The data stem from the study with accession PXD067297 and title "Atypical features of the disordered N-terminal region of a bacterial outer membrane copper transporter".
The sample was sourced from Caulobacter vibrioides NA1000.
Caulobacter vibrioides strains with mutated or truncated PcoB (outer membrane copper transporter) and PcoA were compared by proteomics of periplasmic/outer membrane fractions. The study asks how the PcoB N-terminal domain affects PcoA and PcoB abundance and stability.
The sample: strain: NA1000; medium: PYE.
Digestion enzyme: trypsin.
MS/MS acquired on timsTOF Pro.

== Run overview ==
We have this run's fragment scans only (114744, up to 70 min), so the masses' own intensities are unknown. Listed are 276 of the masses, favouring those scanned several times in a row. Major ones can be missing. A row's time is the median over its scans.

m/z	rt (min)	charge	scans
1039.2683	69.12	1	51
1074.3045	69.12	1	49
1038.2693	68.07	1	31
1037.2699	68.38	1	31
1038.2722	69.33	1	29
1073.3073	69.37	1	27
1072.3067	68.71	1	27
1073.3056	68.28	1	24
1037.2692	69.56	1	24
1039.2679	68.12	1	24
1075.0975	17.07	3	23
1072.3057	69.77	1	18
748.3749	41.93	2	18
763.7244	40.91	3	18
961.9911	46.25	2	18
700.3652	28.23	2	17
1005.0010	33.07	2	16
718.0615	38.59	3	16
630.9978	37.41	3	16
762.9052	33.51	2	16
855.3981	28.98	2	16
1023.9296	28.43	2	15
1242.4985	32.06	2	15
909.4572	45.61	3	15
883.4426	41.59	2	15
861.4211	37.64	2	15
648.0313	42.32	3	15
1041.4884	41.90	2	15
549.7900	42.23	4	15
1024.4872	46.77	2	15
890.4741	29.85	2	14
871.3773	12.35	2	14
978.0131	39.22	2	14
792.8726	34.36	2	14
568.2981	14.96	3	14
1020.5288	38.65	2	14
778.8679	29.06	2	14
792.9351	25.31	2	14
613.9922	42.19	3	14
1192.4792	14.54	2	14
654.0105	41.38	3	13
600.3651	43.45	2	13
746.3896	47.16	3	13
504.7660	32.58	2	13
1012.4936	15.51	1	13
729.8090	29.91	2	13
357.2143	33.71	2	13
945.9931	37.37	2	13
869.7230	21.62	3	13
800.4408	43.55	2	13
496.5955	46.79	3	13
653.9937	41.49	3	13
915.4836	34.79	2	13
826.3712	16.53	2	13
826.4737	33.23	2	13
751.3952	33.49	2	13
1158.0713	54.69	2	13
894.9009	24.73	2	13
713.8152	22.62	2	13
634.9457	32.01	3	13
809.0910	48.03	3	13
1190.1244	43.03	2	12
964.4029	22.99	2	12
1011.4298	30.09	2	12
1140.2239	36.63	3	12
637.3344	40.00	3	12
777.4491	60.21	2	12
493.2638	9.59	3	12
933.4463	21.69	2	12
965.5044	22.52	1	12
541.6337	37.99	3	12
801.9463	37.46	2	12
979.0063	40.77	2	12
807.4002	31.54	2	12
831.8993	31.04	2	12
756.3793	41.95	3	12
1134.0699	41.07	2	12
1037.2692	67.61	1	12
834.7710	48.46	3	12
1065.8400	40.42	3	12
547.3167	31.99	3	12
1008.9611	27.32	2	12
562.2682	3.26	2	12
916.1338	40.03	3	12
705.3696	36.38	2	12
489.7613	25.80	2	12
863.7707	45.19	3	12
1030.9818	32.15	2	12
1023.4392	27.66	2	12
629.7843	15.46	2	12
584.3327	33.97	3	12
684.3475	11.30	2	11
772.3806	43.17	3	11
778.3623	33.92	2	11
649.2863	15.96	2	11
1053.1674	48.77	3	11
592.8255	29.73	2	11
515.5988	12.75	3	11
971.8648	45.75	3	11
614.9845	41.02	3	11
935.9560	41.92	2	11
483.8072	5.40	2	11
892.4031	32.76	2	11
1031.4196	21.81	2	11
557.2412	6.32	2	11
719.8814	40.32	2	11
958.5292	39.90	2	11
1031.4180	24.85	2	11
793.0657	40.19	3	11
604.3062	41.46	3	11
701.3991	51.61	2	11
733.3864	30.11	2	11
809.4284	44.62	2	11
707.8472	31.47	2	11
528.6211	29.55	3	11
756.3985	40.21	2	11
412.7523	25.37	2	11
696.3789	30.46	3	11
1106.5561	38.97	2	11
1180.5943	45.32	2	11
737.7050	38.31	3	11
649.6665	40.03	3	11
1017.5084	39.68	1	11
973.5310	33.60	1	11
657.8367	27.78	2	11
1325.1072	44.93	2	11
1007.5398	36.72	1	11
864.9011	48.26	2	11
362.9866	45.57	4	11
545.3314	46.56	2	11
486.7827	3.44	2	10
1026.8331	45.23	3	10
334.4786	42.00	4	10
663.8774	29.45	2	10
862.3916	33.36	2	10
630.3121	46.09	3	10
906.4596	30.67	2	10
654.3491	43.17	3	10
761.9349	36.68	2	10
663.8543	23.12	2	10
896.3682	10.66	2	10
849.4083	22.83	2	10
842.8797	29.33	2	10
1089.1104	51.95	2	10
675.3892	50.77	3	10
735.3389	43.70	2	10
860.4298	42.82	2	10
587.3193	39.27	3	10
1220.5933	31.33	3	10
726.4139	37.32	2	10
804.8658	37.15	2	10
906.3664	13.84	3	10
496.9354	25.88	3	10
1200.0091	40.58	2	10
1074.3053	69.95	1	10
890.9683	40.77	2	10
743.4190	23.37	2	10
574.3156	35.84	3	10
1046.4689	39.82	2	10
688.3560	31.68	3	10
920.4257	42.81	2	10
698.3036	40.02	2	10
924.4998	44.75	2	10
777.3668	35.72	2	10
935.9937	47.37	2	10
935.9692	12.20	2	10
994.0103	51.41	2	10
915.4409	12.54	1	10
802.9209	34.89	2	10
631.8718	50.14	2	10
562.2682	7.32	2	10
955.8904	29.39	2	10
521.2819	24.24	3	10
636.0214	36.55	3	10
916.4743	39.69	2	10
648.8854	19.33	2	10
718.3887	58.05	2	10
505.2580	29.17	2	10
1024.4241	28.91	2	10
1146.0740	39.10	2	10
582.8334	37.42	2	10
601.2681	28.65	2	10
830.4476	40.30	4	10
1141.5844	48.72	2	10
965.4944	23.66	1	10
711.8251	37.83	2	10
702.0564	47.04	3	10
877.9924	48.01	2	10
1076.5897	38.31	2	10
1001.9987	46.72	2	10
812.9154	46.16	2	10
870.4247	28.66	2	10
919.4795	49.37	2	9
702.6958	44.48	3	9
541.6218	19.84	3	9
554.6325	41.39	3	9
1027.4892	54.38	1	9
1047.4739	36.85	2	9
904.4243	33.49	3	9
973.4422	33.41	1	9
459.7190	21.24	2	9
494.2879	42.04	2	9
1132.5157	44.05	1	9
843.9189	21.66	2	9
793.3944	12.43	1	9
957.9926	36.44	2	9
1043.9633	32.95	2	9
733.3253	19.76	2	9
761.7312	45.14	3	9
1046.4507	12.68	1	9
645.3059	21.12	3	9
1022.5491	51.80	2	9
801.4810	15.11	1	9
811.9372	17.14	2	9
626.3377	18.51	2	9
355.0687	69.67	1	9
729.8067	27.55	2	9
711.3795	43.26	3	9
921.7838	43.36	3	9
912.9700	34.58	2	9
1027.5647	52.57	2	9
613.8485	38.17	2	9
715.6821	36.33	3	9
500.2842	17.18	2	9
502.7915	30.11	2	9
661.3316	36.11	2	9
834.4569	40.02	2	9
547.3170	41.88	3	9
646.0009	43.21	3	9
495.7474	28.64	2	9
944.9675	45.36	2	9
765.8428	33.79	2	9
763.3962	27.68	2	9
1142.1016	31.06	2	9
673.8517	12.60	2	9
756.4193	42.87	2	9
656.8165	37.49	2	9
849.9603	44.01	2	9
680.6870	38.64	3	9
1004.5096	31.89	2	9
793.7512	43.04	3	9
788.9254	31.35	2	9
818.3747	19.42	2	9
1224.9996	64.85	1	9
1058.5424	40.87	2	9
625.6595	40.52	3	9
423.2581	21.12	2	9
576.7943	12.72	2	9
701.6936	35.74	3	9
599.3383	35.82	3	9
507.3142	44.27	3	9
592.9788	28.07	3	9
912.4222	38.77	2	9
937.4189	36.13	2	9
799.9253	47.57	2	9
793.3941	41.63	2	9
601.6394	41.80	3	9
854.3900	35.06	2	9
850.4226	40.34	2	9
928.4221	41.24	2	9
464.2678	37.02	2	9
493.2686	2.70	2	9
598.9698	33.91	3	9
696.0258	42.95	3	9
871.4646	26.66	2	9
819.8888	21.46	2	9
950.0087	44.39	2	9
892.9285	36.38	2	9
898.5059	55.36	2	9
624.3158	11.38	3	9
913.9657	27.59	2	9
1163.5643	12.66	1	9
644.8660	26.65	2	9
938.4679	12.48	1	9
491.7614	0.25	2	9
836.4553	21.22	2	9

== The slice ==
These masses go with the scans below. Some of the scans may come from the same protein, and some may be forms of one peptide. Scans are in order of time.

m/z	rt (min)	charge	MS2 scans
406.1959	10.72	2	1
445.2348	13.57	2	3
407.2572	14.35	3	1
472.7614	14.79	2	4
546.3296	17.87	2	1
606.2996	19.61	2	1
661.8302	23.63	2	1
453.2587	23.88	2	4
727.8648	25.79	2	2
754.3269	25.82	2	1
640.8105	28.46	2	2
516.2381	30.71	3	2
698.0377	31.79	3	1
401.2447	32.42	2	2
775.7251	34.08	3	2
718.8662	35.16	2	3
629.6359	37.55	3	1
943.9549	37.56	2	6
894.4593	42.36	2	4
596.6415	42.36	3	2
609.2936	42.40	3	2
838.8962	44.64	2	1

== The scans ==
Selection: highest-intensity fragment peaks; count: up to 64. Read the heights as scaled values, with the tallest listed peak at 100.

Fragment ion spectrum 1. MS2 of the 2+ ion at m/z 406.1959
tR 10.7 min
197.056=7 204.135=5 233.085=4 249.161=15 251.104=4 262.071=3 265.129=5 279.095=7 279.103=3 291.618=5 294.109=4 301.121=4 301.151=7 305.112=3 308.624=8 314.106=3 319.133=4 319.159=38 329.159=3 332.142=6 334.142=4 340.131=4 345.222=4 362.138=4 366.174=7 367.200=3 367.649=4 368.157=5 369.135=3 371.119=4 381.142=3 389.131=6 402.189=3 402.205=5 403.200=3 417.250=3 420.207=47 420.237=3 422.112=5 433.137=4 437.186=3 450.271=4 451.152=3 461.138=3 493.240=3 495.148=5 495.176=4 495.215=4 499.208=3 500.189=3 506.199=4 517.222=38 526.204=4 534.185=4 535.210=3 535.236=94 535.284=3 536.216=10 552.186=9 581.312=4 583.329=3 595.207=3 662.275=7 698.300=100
Annotated peaks:
y6: 698.300
y5: 535.236
y4: 420.207
y3: 319.159
y5-H2O: 517.222
a2: 249.161
YD internal: 279.095
y3-H2O: 301.151
DTDG internal: 389.131
y4-H2O: 402.205
y2: 204.135
YDTD internal: 495.176
YD-CO internal: 251.104
Sequences that fit: {"LYDTDGK": "firm"}
Source protein: Autotransporter protein (CCNA_00290, A0A0H3C5K7)

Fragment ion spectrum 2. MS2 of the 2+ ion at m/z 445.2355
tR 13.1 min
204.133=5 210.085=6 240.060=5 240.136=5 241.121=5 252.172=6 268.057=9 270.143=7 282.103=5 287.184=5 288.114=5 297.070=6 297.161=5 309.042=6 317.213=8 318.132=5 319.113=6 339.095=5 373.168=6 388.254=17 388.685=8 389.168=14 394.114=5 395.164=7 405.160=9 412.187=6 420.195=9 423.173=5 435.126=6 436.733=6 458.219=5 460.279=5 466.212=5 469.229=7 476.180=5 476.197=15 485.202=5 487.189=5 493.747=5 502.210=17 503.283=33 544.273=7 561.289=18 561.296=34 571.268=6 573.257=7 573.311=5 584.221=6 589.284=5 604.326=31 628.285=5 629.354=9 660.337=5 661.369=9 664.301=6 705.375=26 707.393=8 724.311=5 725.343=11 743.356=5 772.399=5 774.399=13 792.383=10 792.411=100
Annotated peaks:
y8: 792.411
y5: 503.283
y6: 604.326
y7: 705.375
y4: 388.254
b5: 502.210
TTDA internal: 389.168
y8-H2O: 774.399
b8-H2O: 725.343
STTD internal: 405.160
y3: 317.213
b6: 573.257
b8: 743.356
y2: 204.133
Sequences that fit: {"PSTTDALGK": "firm"}
Source protein: Autotransporter protein (CCNA_00290, A0A0H3C5K7)

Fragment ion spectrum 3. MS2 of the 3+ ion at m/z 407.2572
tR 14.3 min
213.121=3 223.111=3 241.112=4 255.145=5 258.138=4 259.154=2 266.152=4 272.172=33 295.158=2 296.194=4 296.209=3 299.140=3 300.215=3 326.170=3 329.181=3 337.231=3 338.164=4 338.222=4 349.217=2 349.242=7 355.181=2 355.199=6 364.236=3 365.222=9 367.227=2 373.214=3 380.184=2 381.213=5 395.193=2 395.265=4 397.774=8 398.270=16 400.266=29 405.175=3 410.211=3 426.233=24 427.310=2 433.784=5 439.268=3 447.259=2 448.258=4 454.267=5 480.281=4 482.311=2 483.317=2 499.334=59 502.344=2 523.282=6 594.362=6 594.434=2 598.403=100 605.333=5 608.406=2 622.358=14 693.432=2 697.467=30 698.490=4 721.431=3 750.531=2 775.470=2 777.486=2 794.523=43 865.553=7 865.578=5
Annotated peaks:
y5: 598.403
y4: 499.334
y7: 794.523
y2: 272.172
y6: 697.467
y3: 400.266
b4: 426.233
b6: 622.358
y8: 865.553
y6++: 349.242
b3: 355.199
b5: 523.282
a6: 594.362
y2-NH3: 255.145
b6-NH3: 605.333
PVV internal: 296.194
PAP internal: 266.152
PVVV internal: 395.265
b7: 721.431
y4-NH3: 482.311
EPAP internal: 395.193
a7: 693.432
y7-NH3: 777.486
Sequences that fit: {"KEPAPVVVKPR": "firm"}
Source protein: NnrU family membrane protein (CCNA_00743, A0A0H3C4H8)

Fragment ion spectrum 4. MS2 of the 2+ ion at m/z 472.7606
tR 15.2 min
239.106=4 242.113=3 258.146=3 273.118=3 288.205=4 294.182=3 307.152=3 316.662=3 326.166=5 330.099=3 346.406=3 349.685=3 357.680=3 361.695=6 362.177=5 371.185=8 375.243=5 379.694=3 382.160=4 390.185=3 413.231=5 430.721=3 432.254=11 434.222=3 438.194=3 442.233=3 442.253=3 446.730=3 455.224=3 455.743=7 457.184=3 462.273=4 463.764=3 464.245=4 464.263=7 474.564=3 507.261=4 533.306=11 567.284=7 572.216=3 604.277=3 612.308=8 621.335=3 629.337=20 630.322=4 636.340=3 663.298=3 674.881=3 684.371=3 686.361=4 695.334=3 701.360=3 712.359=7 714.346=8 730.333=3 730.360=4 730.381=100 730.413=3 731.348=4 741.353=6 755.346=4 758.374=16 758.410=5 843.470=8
Annotated peaks:
y7: 730.381
y6: 629.337
y4: 432.254
y6-NH3: 612.308
y8: 843.470
y7-H2O: 712.359
y8-H2O++: 413.231
y2: 288.205
prec-NH3++: 464.245
prec-H2O++: 463.764
y5++: 258.146
Sequences that fit: {"TITNT(-18.01)GSIR": "tentative", "TIT(-18.01)NTGSIR": "speculative"}
The doubt is over which residue is modified.
Source protein: Autotransporter protein (CCNA_00290, A0A0H3C5K7), if the peptide is right

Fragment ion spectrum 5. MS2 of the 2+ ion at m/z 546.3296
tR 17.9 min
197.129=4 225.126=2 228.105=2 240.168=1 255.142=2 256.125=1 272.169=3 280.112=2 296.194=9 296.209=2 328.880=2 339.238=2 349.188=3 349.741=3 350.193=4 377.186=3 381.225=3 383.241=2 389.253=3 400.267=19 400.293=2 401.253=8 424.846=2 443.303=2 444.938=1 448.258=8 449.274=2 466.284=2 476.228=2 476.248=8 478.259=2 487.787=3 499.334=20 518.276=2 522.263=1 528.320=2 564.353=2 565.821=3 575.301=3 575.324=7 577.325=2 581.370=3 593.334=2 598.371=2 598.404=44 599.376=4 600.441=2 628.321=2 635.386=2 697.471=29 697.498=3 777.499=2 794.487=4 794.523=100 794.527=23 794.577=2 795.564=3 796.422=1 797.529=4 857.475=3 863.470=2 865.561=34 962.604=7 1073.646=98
Against scan 3, the neutral mass is about 128.11 Da lighter. Shared peaks include scan 3's y2, y3, y4, y5, y6, y7 and y8. Moved by the same mass: scan 3's b7 to 593.334 (b6 here).
Annotated peaks:
y7: 794.523
y5: 598.404
y8: 865.561
y6: 697.471
y4: 499.334
y3: 400.267
PVV internal: 296.194
b5-H2O: 476.248
y9: 962.604
b6-H2O: 575.324
PV internal: 197.129
y5-NH3: 581.370
y7-NH3++: 389.253
y2: 272.169
b4-H2O: 377.186
y3-NH3: 383.241
b6: 593.334
y7-NH3: 777.499
y2-NH3: 255.142
Sequences that fit: {"EPAPVVVKPR": "firm"}
Source protein: NnrU family membrane protein (CCNA_00743, A0A0H3C4H8)

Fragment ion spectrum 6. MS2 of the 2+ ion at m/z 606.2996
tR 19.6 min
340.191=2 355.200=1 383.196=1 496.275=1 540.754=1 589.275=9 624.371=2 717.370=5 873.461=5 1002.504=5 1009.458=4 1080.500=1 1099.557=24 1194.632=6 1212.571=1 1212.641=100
Annotated peaks:
y6-H2O: 589.275
b9: 1009.458
b10++: 540.754
b10: 1080.500
Sequences that fit: {"YTSRPSTTDAL": "tentative"}
Source protein: Autotransporter protein (CCNA_00290, A0A0H3C5K7), if the peptide is right

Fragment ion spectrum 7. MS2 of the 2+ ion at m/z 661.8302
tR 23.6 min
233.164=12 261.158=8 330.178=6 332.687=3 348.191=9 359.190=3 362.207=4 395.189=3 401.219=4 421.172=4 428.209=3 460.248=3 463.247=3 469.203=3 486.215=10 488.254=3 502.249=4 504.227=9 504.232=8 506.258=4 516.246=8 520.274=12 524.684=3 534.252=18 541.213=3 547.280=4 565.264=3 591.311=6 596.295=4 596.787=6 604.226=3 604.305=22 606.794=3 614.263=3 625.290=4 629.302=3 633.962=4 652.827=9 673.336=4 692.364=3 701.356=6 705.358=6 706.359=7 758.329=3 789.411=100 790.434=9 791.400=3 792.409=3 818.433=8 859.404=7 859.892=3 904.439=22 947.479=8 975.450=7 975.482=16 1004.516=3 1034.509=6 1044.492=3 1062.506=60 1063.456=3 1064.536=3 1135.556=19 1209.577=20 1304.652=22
Annotated peaks:
y8: 789.411
y11: 1062.506
y9: 904.439
y12: 1209.577
b5: 534.252
y10: 975.482
a2: 233.164
y5: 520.274
prec-H2O++: 652.827
b3: 348.191
b5-H2O: 516.246
b2: 261.158
b3-H2O: 330.178
y6: 591.311
y12-NH3++: 596.787
y12-H2O++: 596.295
y3: 362.207
b4-H2O: 401.219
FSAD internal: 421.172
y7: 692.364
y11-H2O: 1044.492
y4: 463.247
Sequences that fit: {"LFSADPTAGTNTK": "firm"}
Source protein: Autotransporter protein (CCNA_00290, A0A0H3C5K7)

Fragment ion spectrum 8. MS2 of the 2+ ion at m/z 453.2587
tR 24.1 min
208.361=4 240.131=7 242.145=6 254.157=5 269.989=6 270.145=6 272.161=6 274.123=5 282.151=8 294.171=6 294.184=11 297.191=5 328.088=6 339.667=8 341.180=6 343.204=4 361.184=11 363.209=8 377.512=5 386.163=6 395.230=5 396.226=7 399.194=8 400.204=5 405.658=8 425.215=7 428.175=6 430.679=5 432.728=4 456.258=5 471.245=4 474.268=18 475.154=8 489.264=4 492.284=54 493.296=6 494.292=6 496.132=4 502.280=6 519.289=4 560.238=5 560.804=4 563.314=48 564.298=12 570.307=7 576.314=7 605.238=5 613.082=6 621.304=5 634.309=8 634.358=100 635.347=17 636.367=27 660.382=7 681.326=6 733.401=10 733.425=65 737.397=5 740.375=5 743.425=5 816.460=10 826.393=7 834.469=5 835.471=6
Annotated peaks:
y6: 634.358
y7: 733.425
y4: 492.284
y5: 563.314
y4-H2O: 474.268
y2: 294.184
y8-H2O: 816.460
b5-H2O: 396.226
b3: 272.161
APT internal: 270.145
AAPT internal: 341.180
y3: 395.230
y8: 834.469
b4: 343.204
Sequences that fit: {"ATVAAPTFK": "firm"}
Source protein: Autotransporter protein (CCNA_00290, A0A0H3C5K7)

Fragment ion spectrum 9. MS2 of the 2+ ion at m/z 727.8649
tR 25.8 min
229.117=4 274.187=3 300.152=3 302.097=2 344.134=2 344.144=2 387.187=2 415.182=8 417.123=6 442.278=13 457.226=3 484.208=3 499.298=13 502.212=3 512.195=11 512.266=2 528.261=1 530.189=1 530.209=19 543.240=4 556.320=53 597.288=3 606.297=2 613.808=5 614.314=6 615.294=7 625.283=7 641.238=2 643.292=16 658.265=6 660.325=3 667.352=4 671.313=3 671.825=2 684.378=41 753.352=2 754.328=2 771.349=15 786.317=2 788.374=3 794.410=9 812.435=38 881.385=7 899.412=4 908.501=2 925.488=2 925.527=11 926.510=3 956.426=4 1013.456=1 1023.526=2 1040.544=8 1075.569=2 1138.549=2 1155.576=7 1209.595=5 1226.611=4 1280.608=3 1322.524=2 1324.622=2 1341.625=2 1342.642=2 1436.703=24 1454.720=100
Annotated peaks:
prec: 1454.720
y6: 556.320
y7: 684.378
y8: 812.435
b5: 530.209
b6: 643.292
b7: 771.349
y4: 442.278
y5: 499.298
b5-H2O: 512.195
y9: 925.527
b4: 415.182
y10: 1040.544
y11: 1155.576
b6-H2O: 625.283
a6: 615.294
DADD internal: 417.123
y12++ isotope: 614.314
y12++: 613.808
y12-NH3: 1209.595
y7-NH3: 667.352
b2: 229.117
b8: 899.412
y12: 1226.611
b9: 956.426
y2: 274.187
b3: 300.152
a5: 502.212
b13: 1280.608
b7-NH3: 754.328
y13-NH3: 1324.622
y11-NH3: 1138.549
DDL internal: 344.144
DAD internal: 302.097
y10-NH3++: 512.266
y9-NH3: 908.501
y10-NH3: 1023.526
y13: 1341.625
a4: 387.187
b10: 1013.456
Sequences that fit: {"LDADDLQQGGPAVR": "firm"}
Source protein: Autotransporter protein (CCNA_00290, A0A0H3C5K7)

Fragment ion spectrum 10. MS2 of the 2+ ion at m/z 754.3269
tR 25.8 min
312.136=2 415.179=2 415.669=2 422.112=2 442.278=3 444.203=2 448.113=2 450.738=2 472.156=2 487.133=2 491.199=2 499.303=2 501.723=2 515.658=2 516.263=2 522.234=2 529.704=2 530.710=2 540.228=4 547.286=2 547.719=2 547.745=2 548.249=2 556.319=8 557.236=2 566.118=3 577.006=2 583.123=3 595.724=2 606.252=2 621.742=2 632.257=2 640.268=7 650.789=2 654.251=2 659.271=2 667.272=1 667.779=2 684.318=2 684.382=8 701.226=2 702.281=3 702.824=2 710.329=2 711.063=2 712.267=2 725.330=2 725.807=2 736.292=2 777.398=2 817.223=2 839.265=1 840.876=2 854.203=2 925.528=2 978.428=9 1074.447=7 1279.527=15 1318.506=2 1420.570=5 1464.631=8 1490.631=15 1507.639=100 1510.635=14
Relative to scan 9, the neutral mass is about 52.92 Da heavier. Shared peaks include that scan's b4, y4, y5, y6, y7 and y9. Shifted by that mass, divided by the ion's charge: that scan's b5 to 583.123, y12 to 1279.527, y12++ to 640.268.
Annotated peaks:
prec: 1507.639
y12: 1279.527
y7: 684.382
y6: 556.319
y12++: 640.268
b5: 583.123
y4: 442.278
y5: 499.303
b4: 415.179
y9: 925.528
Sequences that fit: {"LDADDLQQGGPAVR with an iron(III) ion in place of three protons (+52.911 Da); the site is not settled": "good"}
Source protein: Autotransporter protein (CCNA_00290, A0A0H3C5K7)

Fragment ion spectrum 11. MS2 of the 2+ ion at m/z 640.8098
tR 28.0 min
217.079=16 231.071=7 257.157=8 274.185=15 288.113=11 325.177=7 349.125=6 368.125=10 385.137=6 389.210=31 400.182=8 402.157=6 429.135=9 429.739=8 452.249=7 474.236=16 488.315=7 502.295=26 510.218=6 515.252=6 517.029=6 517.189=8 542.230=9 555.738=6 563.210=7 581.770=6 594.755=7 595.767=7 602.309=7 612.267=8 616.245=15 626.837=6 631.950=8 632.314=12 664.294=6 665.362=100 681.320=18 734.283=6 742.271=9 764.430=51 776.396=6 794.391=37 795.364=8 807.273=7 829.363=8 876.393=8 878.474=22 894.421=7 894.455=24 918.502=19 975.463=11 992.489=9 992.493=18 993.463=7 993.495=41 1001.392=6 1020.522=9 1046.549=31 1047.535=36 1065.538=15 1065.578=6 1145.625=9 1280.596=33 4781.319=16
Annotated peaks:
y5: 665.362
y6: 764.430
y8: 993.495
y3: 389.210
y4: 502.295
y7: 878.474
b2: 217.079
y2: 274.185
b6: 616.245
b3: 288.113
y2-NH3: 257.157
b5: 517.189
AN(+0.98)NV internal: 400.182
b4-H2O: 385.137
y10-NH3++: 581.770
Sequences that fit: {"TDAN(+0.98)NVYIDVR": "good", "TDANN(+0.98)VYIDVR": "speculative"}
The doubt is over which residue is modified.
Source protein: Autotransporter protein (CCNA_00290, A0A0H3C5K7)

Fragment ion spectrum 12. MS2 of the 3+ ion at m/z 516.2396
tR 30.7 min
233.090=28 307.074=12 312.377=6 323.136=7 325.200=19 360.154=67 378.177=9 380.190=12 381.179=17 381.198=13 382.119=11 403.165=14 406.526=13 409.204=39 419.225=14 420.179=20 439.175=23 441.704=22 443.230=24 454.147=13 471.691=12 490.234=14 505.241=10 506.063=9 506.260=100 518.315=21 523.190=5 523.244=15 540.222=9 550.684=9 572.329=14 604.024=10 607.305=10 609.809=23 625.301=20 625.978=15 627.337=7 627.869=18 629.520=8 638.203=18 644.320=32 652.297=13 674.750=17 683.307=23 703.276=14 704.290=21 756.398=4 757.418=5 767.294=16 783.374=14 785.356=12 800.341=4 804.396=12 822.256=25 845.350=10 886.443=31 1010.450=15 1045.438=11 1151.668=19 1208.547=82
Annotated peaks: -
Sequences that fit: unidentified

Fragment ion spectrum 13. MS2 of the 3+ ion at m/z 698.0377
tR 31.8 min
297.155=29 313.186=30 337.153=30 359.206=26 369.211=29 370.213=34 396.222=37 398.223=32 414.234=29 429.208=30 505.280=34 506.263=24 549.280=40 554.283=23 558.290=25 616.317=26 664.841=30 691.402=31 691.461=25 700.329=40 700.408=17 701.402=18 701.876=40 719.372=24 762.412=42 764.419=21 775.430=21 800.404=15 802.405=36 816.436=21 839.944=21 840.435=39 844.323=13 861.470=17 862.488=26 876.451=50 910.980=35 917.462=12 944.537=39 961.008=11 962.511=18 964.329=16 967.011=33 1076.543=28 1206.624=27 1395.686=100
Annotated peaks:
y8: 762.412
b5-H2O: 396.222
y19++: 910.980
y5: 505.280
b5: 414.234
b13++: 616.317
y17++: 839.944
y10: 962.511
y9: 861.470
Sequences that fit: {"ATVAAPTFKADGTVASVTATGR": "good"}
Source protein: Autotransporter protein (CCNA_00290, A0A0H3C5K7)

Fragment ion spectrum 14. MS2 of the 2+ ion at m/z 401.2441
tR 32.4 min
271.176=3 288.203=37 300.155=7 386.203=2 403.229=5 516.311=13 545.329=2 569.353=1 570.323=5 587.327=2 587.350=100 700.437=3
Annotated peaks:
y5: 587.350
y2: 288.203
y4: 516.311
ALD internal: 300.155
y5-NH3: 570.323
y3: 403.229
y2-NH3: 271.176
y6: 700.437
y3-NH3: 386.203
Sequences that fit: {"TIALDLR": "firm"}
Source protein: Autotransporter protein (CCNA_00290, A0A0H3C5K7)

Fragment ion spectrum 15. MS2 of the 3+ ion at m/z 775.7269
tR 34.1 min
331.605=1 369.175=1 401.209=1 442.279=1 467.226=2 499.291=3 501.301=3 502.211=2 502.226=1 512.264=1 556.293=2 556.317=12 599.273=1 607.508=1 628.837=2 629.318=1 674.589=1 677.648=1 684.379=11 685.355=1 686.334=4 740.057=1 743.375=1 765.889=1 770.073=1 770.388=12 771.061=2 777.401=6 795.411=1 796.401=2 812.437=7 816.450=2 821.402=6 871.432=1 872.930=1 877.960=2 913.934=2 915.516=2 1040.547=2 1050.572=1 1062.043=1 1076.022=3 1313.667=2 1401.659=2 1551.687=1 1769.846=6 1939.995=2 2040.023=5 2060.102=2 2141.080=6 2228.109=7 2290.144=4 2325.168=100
Compared with scan 9, this peptide measures about 870.44 Da heavier. Recurring here: that scan's y4, y5, y6, y7, y8 and y10. Moved by the same mass: that scan's b8 to 1769.846 (b17 here).
Annotated peaks:
prec: 2325.168
y6: 556.317
y7: 684.379
y22: 2228.109
y8: 812.437
y21: 2141.080
b16++: 821.402
b17: 1769.846
y20: 2040.023
b7: 686.334
b22++: 1076.022
y5: 499.291
b18++: 913.934
y10: 1040.547
b5: 502.211
y21-H2O++: 1062.043
y10-NH3++: 512.264
y4: 442.279
y8-NH3: 795.411
b4-H2O: 369.175
y22+++: 743.375
Sequences that fit: {"PSTTDALGKLDADDLQQGGPAVR": "firm"}
Source protein: Autotransporter protein (CCNA_00290, A0A0H3C5K7)

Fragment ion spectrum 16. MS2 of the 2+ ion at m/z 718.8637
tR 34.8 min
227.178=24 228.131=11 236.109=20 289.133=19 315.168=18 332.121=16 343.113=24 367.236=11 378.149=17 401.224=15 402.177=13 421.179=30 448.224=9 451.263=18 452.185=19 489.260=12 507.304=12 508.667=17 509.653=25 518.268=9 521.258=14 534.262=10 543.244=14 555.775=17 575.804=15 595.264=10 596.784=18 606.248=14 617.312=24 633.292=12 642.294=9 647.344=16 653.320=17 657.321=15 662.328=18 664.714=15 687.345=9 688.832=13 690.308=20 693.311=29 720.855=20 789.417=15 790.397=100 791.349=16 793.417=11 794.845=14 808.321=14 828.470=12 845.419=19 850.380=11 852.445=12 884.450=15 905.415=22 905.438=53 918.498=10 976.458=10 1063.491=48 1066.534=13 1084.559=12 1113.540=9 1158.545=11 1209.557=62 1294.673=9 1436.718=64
Annotated peaks:
y8: 790.397
y11: 1063.491
b2: 227.178
y9: 905.415
y13++: 662.328
y12-H2O++: 596.784
y13-H2O++: 653.320
b6: 647.344
y5: 521.258
PTAGTN(+0.98) internal: 543.244
y10: 976.458
Sequences that fit: {"LLFSADPTAGTN(+0.98)TK": "good"}
Source protein: Autotransporter protein (CCNA_00290, A0A0H3C5K7)

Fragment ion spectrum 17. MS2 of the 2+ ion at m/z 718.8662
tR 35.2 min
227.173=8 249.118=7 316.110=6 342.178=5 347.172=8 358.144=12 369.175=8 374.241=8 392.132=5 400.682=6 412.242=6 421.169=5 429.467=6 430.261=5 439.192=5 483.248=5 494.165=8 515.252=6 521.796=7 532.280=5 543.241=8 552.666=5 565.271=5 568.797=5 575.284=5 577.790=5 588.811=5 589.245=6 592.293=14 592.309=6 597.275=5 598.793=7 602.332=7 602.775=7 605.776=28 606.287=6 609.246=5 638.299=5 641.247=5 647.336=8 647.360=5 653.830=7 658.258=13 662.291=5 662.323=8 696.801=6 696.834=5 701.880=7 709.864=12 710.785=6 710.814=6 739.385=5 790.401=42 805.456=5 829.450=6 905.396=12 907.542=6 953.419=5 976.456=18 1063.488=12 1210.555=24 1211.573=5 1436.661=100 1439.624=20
Same precursor as scan 16 and at about the same time. Shared peaks include scan 16's b2, b6, y10, y11 and y13++.
Annotated peaks:
y12++: 605.776
y12: 1210.555
y10: 976.456
y6: 592.293
y11: 1063.488
prec-H2O++: 709.864
b6: 647.336
y7++: 347.172
b3: 374.241
y13++: 662.323
b2: 227.173
PTAGTN(+0.98) internal: 543.241
y12-NH3++: 597.275
FSAD internal: 421.169
Sequences that fit: {"LLFSADPTAGTN(+0.98)TK": "good"}
Source protein: Autotransporter protein (CCNA_00290, A0A0H3C5K7)

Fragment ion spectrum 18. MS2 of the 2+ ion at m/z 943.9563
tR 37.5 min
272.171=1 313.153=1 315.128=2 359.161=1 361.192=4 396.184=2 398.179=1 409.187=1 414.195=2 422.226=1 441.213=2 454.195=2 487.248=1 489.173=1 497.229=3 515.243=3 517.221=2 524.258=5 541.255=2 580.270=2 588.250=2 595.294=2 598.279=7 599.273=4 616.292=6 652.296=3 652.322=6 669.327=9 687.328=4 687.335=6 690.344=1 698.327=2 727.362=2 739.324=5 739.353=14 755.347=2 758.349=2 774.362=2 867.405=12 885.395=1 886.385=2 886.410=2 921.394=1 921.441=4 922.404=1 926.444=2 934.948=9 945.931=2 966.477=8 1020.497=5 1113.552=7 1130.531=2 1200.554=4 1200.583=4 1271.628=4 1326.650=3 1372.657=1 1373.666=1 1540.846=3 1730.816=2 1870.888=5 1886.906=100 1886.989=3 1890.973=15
Annotated peaks:
prec: 1886.906
y6: 739.353
y7: 867.405
prec-H2O++: 934.948
b7-H2O: 669.327
y8: 966.477
b6-H2O: 598.279
y9: 1113.552
b6: 616.292
y5: 652.322
y3: 524.258
b10: 1020.497
b6-NH3: 599.273
y11: 1271.628
y2: 361.192
y10: 1200.583
b7: 687.328
b9: 921.441
b5: 515.243
b5-H2O: 497.229
y15: 1730.816
b4-H2O: 396.184
GEQ internal: 315.128
y4: 595.294
b4: 414.195
b8: 774.362
b11-H2O: 1130.531
a5: 487.248
y12 isotope: 1373.666
y12: 1372.657
Sequences that fit: {"VGEQTTASFVQSGAYWR": "firm"}
Source protein: Autotransporter protein (CCNA_00290, A0A0H3C5K7)

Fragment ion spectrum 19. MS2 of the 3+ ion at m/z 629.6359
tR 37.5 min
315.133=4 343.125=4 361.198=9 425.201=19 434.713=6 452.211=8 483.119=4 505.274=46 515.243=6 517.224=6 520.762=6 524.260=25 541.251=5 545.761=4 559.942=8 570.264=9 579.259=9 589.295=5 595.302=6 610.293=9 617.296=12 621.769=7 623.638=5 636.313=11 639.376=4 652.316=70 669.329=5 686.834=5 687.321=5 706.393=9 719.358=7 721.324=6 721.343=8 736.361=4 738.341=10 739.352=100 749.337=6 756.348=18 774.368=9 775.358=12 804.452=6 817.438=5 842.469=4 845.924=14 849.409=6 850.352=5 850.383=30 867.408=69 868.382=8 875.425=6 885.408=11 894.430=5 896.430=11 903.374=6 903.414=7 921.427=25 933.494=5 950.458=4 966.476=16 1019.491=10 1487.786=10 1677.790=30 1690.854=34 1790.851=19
Same neutral mass as scan 18, in a different charge state and at about the same time. Shared peaks include scan 18's b9, y2, y3, y4, y5, y6, y7 and y8.
Annotated peaks:
y6: 739.352
y5: 652.316
y7: 867.408
y7-NH3: 850.383
b9: 921.427
y3: 524.260
y7-H2O++: 425.201
b8-H2O: 756.348
y8: 966.476
y11++: 636.313
y16-H2O++: 885.408
y2: 361.198
b8: 774.368
y6-H2O: 721.343
b9-H2O: 903.414
b5: 515.243
y4: 595.302
y7-H2O: 849.409
b7: 687.321
b7-H2O: 669.329
y12++: 686.834
y16++: 894.430
prec-H2O+++: 623.638
Sequences that fit: {"VGEQTTASFVQSGAYWR": "firm"}
Source protein: Autotransporter protein (CCNA_00290, A0A0H3C5K7)

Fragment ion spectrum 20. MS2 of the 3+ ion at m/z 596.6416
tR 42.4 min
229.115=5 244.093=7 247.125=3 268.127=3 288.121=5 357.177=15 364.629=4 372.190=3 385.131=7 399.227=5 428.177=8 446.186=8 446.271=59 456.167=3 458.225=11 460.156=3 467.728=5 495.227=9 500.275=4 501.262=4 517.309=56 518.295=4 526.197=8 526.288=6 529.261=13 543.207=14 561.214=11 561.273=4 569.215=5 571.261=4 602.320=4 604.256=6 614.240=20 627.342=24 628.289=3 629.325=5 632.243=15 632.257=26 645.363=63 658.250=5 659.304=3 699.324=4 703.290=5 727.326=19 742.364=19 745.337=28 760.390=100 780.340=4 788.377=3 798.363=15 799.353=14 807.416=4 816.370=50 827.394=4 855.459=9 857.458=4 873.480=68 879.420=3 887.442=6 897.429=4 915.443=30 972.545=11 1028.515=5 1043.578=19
Annotated peaks:
y7: 760.390
y8: 873.480
y6: 645.363
y4: 446.271
y5: 517.309
b9: 816.370
b10: 915.443
b8: 745.337
b7: 632.257
b7-H2O: 614.240
b8-H2O: 727.326
y10: 1043.578
LDQ internal: 357.177
b9-H2O: 798.363
b6-H2O: 543.207
b6: 561.214
y9: 972.545
y8-H2O: 855.459
b5: 446.186
b5-H2O: 428.177
DQ internal: 244.093
a10: 887.442
a7: 604.256
b11: 1028.515
b3: 288.121
b10-H2O: 897.429
y5-NH3: 500.275
a9: 788.377
y7-NH3++: 372.190
Sequences that fit: {"TGETGDAIAVLDQAGTLR": "firm"}
Source protein: Autotransporter protein (CCNA_00290, A0A0H3C5K7)

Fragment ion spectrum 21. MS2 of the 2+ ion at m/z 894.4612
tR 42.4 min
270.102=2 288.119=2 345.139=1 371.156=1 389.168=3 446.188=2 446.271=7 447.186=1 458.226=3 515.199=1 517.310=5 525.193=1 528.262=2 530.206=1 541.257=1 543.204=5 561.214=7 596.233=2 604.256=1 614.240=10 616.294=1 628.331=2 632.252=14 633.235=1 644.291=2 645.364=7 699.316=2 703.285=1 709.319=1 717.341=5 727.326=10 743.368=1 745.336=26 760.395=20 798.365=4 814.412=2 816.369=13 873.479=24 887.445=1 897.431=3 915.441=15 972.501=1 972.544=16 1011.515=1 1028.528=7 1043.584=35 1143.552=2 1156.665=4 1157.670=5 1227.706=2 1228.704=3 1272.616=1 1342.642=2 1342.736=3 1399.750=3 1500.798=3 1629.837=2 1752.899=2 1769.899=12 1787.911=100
Same neutral mass as scan 20, in a different charge state and at about the same time. Shared peaks include that scan's b11, y4, y5, y6, y7, y8, y9 and y10.
Annotated peaks:
prec: 1787.911
y10: 1043.584
b8: 745.336
y8: 873.479
y7: 760.395
y9: 972.544
b10: 915.441
b7: 632.252
b9: 816.369
b8-H2O: 727.326
b7-H2O: 614.240
y4: 446.271
b6: 561.214
b11: 1028.528
y6: 645.364
y5: 517.310
y11 isotope: 1157.670
b6-H2O: 543.204
a8: 717.341
b9-H2O: 798.365
y11: 1156.665
b10-H2O: 897.431
y13: 1342.736
b4: 389.168
y15: 1500.798
y14: 1399.750
b3: 288.119
y16: 1629.837
b12: 1143.552
b5: 446.188
b14: 1342.642
y12: 1227.706
a7: 604.256
a10: 887.445
GETG internal: 345.139
b4-H2O: 371.156
y7-NH3: 743.368
Sequences that fit: {"TGETGDAIAVLDQAGTLR": "firm"}
Source protein: Autotransporter protein (CCNA_00290, A0A0H3C5K7)

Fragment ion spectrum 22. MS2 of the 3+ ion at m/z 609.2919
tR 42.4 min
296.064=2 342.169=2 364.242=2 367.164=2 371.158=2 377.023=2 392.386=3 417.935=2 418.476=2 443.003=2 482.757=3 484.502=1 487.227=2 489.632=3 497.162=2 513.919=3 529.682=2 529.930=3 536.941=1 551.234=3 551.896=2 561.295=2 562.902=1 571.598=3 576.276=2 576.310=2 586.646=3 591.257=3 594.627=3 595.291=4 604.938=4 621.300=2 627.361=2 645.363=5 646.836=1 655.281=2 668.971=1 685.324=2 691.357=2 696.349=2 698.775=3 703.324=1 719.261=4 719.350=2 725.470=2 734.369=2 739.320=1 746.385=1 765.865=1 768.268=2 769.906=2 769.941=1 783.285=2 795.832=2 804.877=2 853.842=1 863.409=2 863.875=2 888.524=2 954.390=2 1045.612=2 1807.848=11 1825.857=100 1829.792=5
Annotated peaks:
prec: 1825.857
y6: 645.363
b4-H2O: 371.158
y6-H2O: 627.361
y14++: 719.350
b8: 783.285
Sequences that fit: {"TGETGDAIAVLDQAGTLR + a calcium ion in place of two protons (+37.947 Da) (site open)": "tentative"}
Source protein: Autotransporter protein (CCNA_00290, A0A0H3C5K7), if the peptide is right

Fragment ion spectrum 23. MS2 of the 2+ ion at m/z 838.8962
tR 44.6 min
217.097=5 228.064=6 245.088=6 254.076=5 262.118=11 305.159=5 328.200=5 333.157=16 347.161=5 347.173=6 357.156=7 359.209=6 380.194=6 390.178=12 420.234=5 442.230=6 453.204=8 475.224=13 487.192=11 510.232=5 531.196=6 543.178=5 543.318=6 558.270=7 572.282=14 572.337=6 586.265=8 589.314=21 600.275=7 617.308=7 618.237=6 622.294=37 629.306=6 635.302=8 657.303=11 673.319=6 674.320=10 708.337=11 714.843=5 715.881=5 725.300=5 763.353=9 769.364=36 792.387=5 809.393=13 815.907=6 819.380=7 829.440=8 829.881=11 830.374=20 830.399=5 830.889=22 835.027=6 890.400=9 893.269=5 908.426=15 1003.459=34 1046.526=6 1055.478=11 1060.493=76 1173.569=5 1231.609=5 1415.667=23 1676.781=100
Annotated peaks:
prec: 1676.781
y9: 1060.493
y5: 622.294
y6: 769.364
y8: 1003.459
y14: 1415.667
a7: 589.314
prec-NH3++: 830.374
b3: 333.157
b10: 908.426
y4: 475.224
b4: 390.178
b8-NH3: 657.303
y14++: 708.337
prec-H2O++: 829.881
b6-NH3: 487.192
b2: 262.118
b11: 1055.478
b8: 674.320
b10-H2O: 890.400
y12-H2O++: 635.302
b7-NH3: 600.275
b7: 617.308
b9-H2O: 819.380
b2-NH3: 245.088
y3: 347.173
y10: 1173.569
a3: 305.159
Sequences that fit: {"FNAGGGLGYAFFQGDR": "firm"}
Source protein: Autotransporter protein (CCNA_00290, A0A0H3C5K7)

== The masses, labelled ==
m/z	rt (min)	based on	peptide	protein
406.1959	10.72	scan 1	LYDTDGK	Autotransporter protein (A0A0H3C5K7)
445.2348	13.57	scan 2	PSTTDALGK	Autotransporter protein (A0A0H3C5K7)
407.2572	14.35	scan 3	KEPAPVVVKPR	NnrU family membrane protein (A0A0H3C4H8)
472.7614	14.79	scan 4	TITNT(-18.01)GSIR (only a guess)	Autotransporter protein (A0A0H3C5K7), if the peptide is right
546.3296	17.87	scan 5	EPAPVVVKPR	NnrU family membrane protein (A0A0H3C4H8)
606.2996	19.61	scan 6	YTSRPSTTDAL (uncertain)	Autotransporter protein (A0A0H3C5K7), if the peptide is right
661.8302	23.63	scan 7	LFSADPTAGTNTK	Autotransporter protein (A0A0H3C5K7)
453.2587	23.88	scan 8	ATVAAPTFK	Autotransporter protein (A0A0H3C5K7)
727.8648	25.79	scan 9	LDADDLQQGGPAVR	Autotransporter protein (A0A0H3C5K7)
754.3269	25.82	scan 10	LDADDLQQGGPAVR + an iron(III) ion in place of three protons (+52.911 Da) (site open)	Autotransporter protein (A0A0H3C5K7)
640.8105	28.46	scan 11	TDAN(+0.98)NVYIDVR (site uncertain)	Autotransporter protein (A0A0H3C5K7)
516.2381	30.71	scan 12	unknown	-
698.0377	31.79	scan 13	ATVAAPTFKADGTVASVTATGR	Autotransporter protein (A0A0H3C5K7)
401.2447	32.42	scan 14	TIALDLR	Autotransporter protein (A0A0H3C5K7)
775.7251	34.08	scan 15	PSTTDALGKLDADDLQQGGPAVR	Autotransporter protein (A0A0H3C5K7)
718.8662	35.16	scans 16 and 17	LLFSADPTAGTN(+0.98)TK	Autotransporter protein (A0A0H3C5K7)
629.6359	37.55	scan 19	VGEQTTASFVQSGAYWR	Autotransporter protein (A0A0H3C5K7)
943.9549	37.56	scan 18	VGEQTTASFVQSGAYWR	Autotransporter protein (A0A0H3C5K7)
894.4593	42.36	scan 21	TGETGDAIAVLDQAGTLR	Autotransporter protein (A0A0H3C5K7)
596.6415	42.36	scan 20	TGETGDAIAVLDQAGTLR	Autotransporter protein (A0A0H3C5K7)
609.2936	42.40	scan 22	TGETGDAIAVLDQAGTLR + a calcium ion in place of two protons (+37.947 Da) (site open) (only a guess)	Autotransporter protein (A0A0H3C5K7), if the peptide is right
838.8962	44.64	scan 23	FNAGGGLGYAFFQGDR	Autotransporter protein (A0A0H3C5K7)

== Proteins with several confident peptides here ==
- Scans 1, 2, 7, 8, 9, 10, 11, 13, 14, 15, 16, 17, 18, 19, 20, 21 and 23: 13 peptides of Autotransporter protein (CCNA_00290, A0A0H3C5K7). These scans cover residues 250-272, 457-474, 484-512, 599-605, 636-649, 709-719, 865-881 and 889-904 of its 1085 residues. Scans 4, 6 and 22 may belong here too.
- Scans 3 and 5: 2 peptides of NnrU family membrane protein (CCNA_00743, A0A0H3C4H8). These scans cover residues 147-157 of its 188 residues.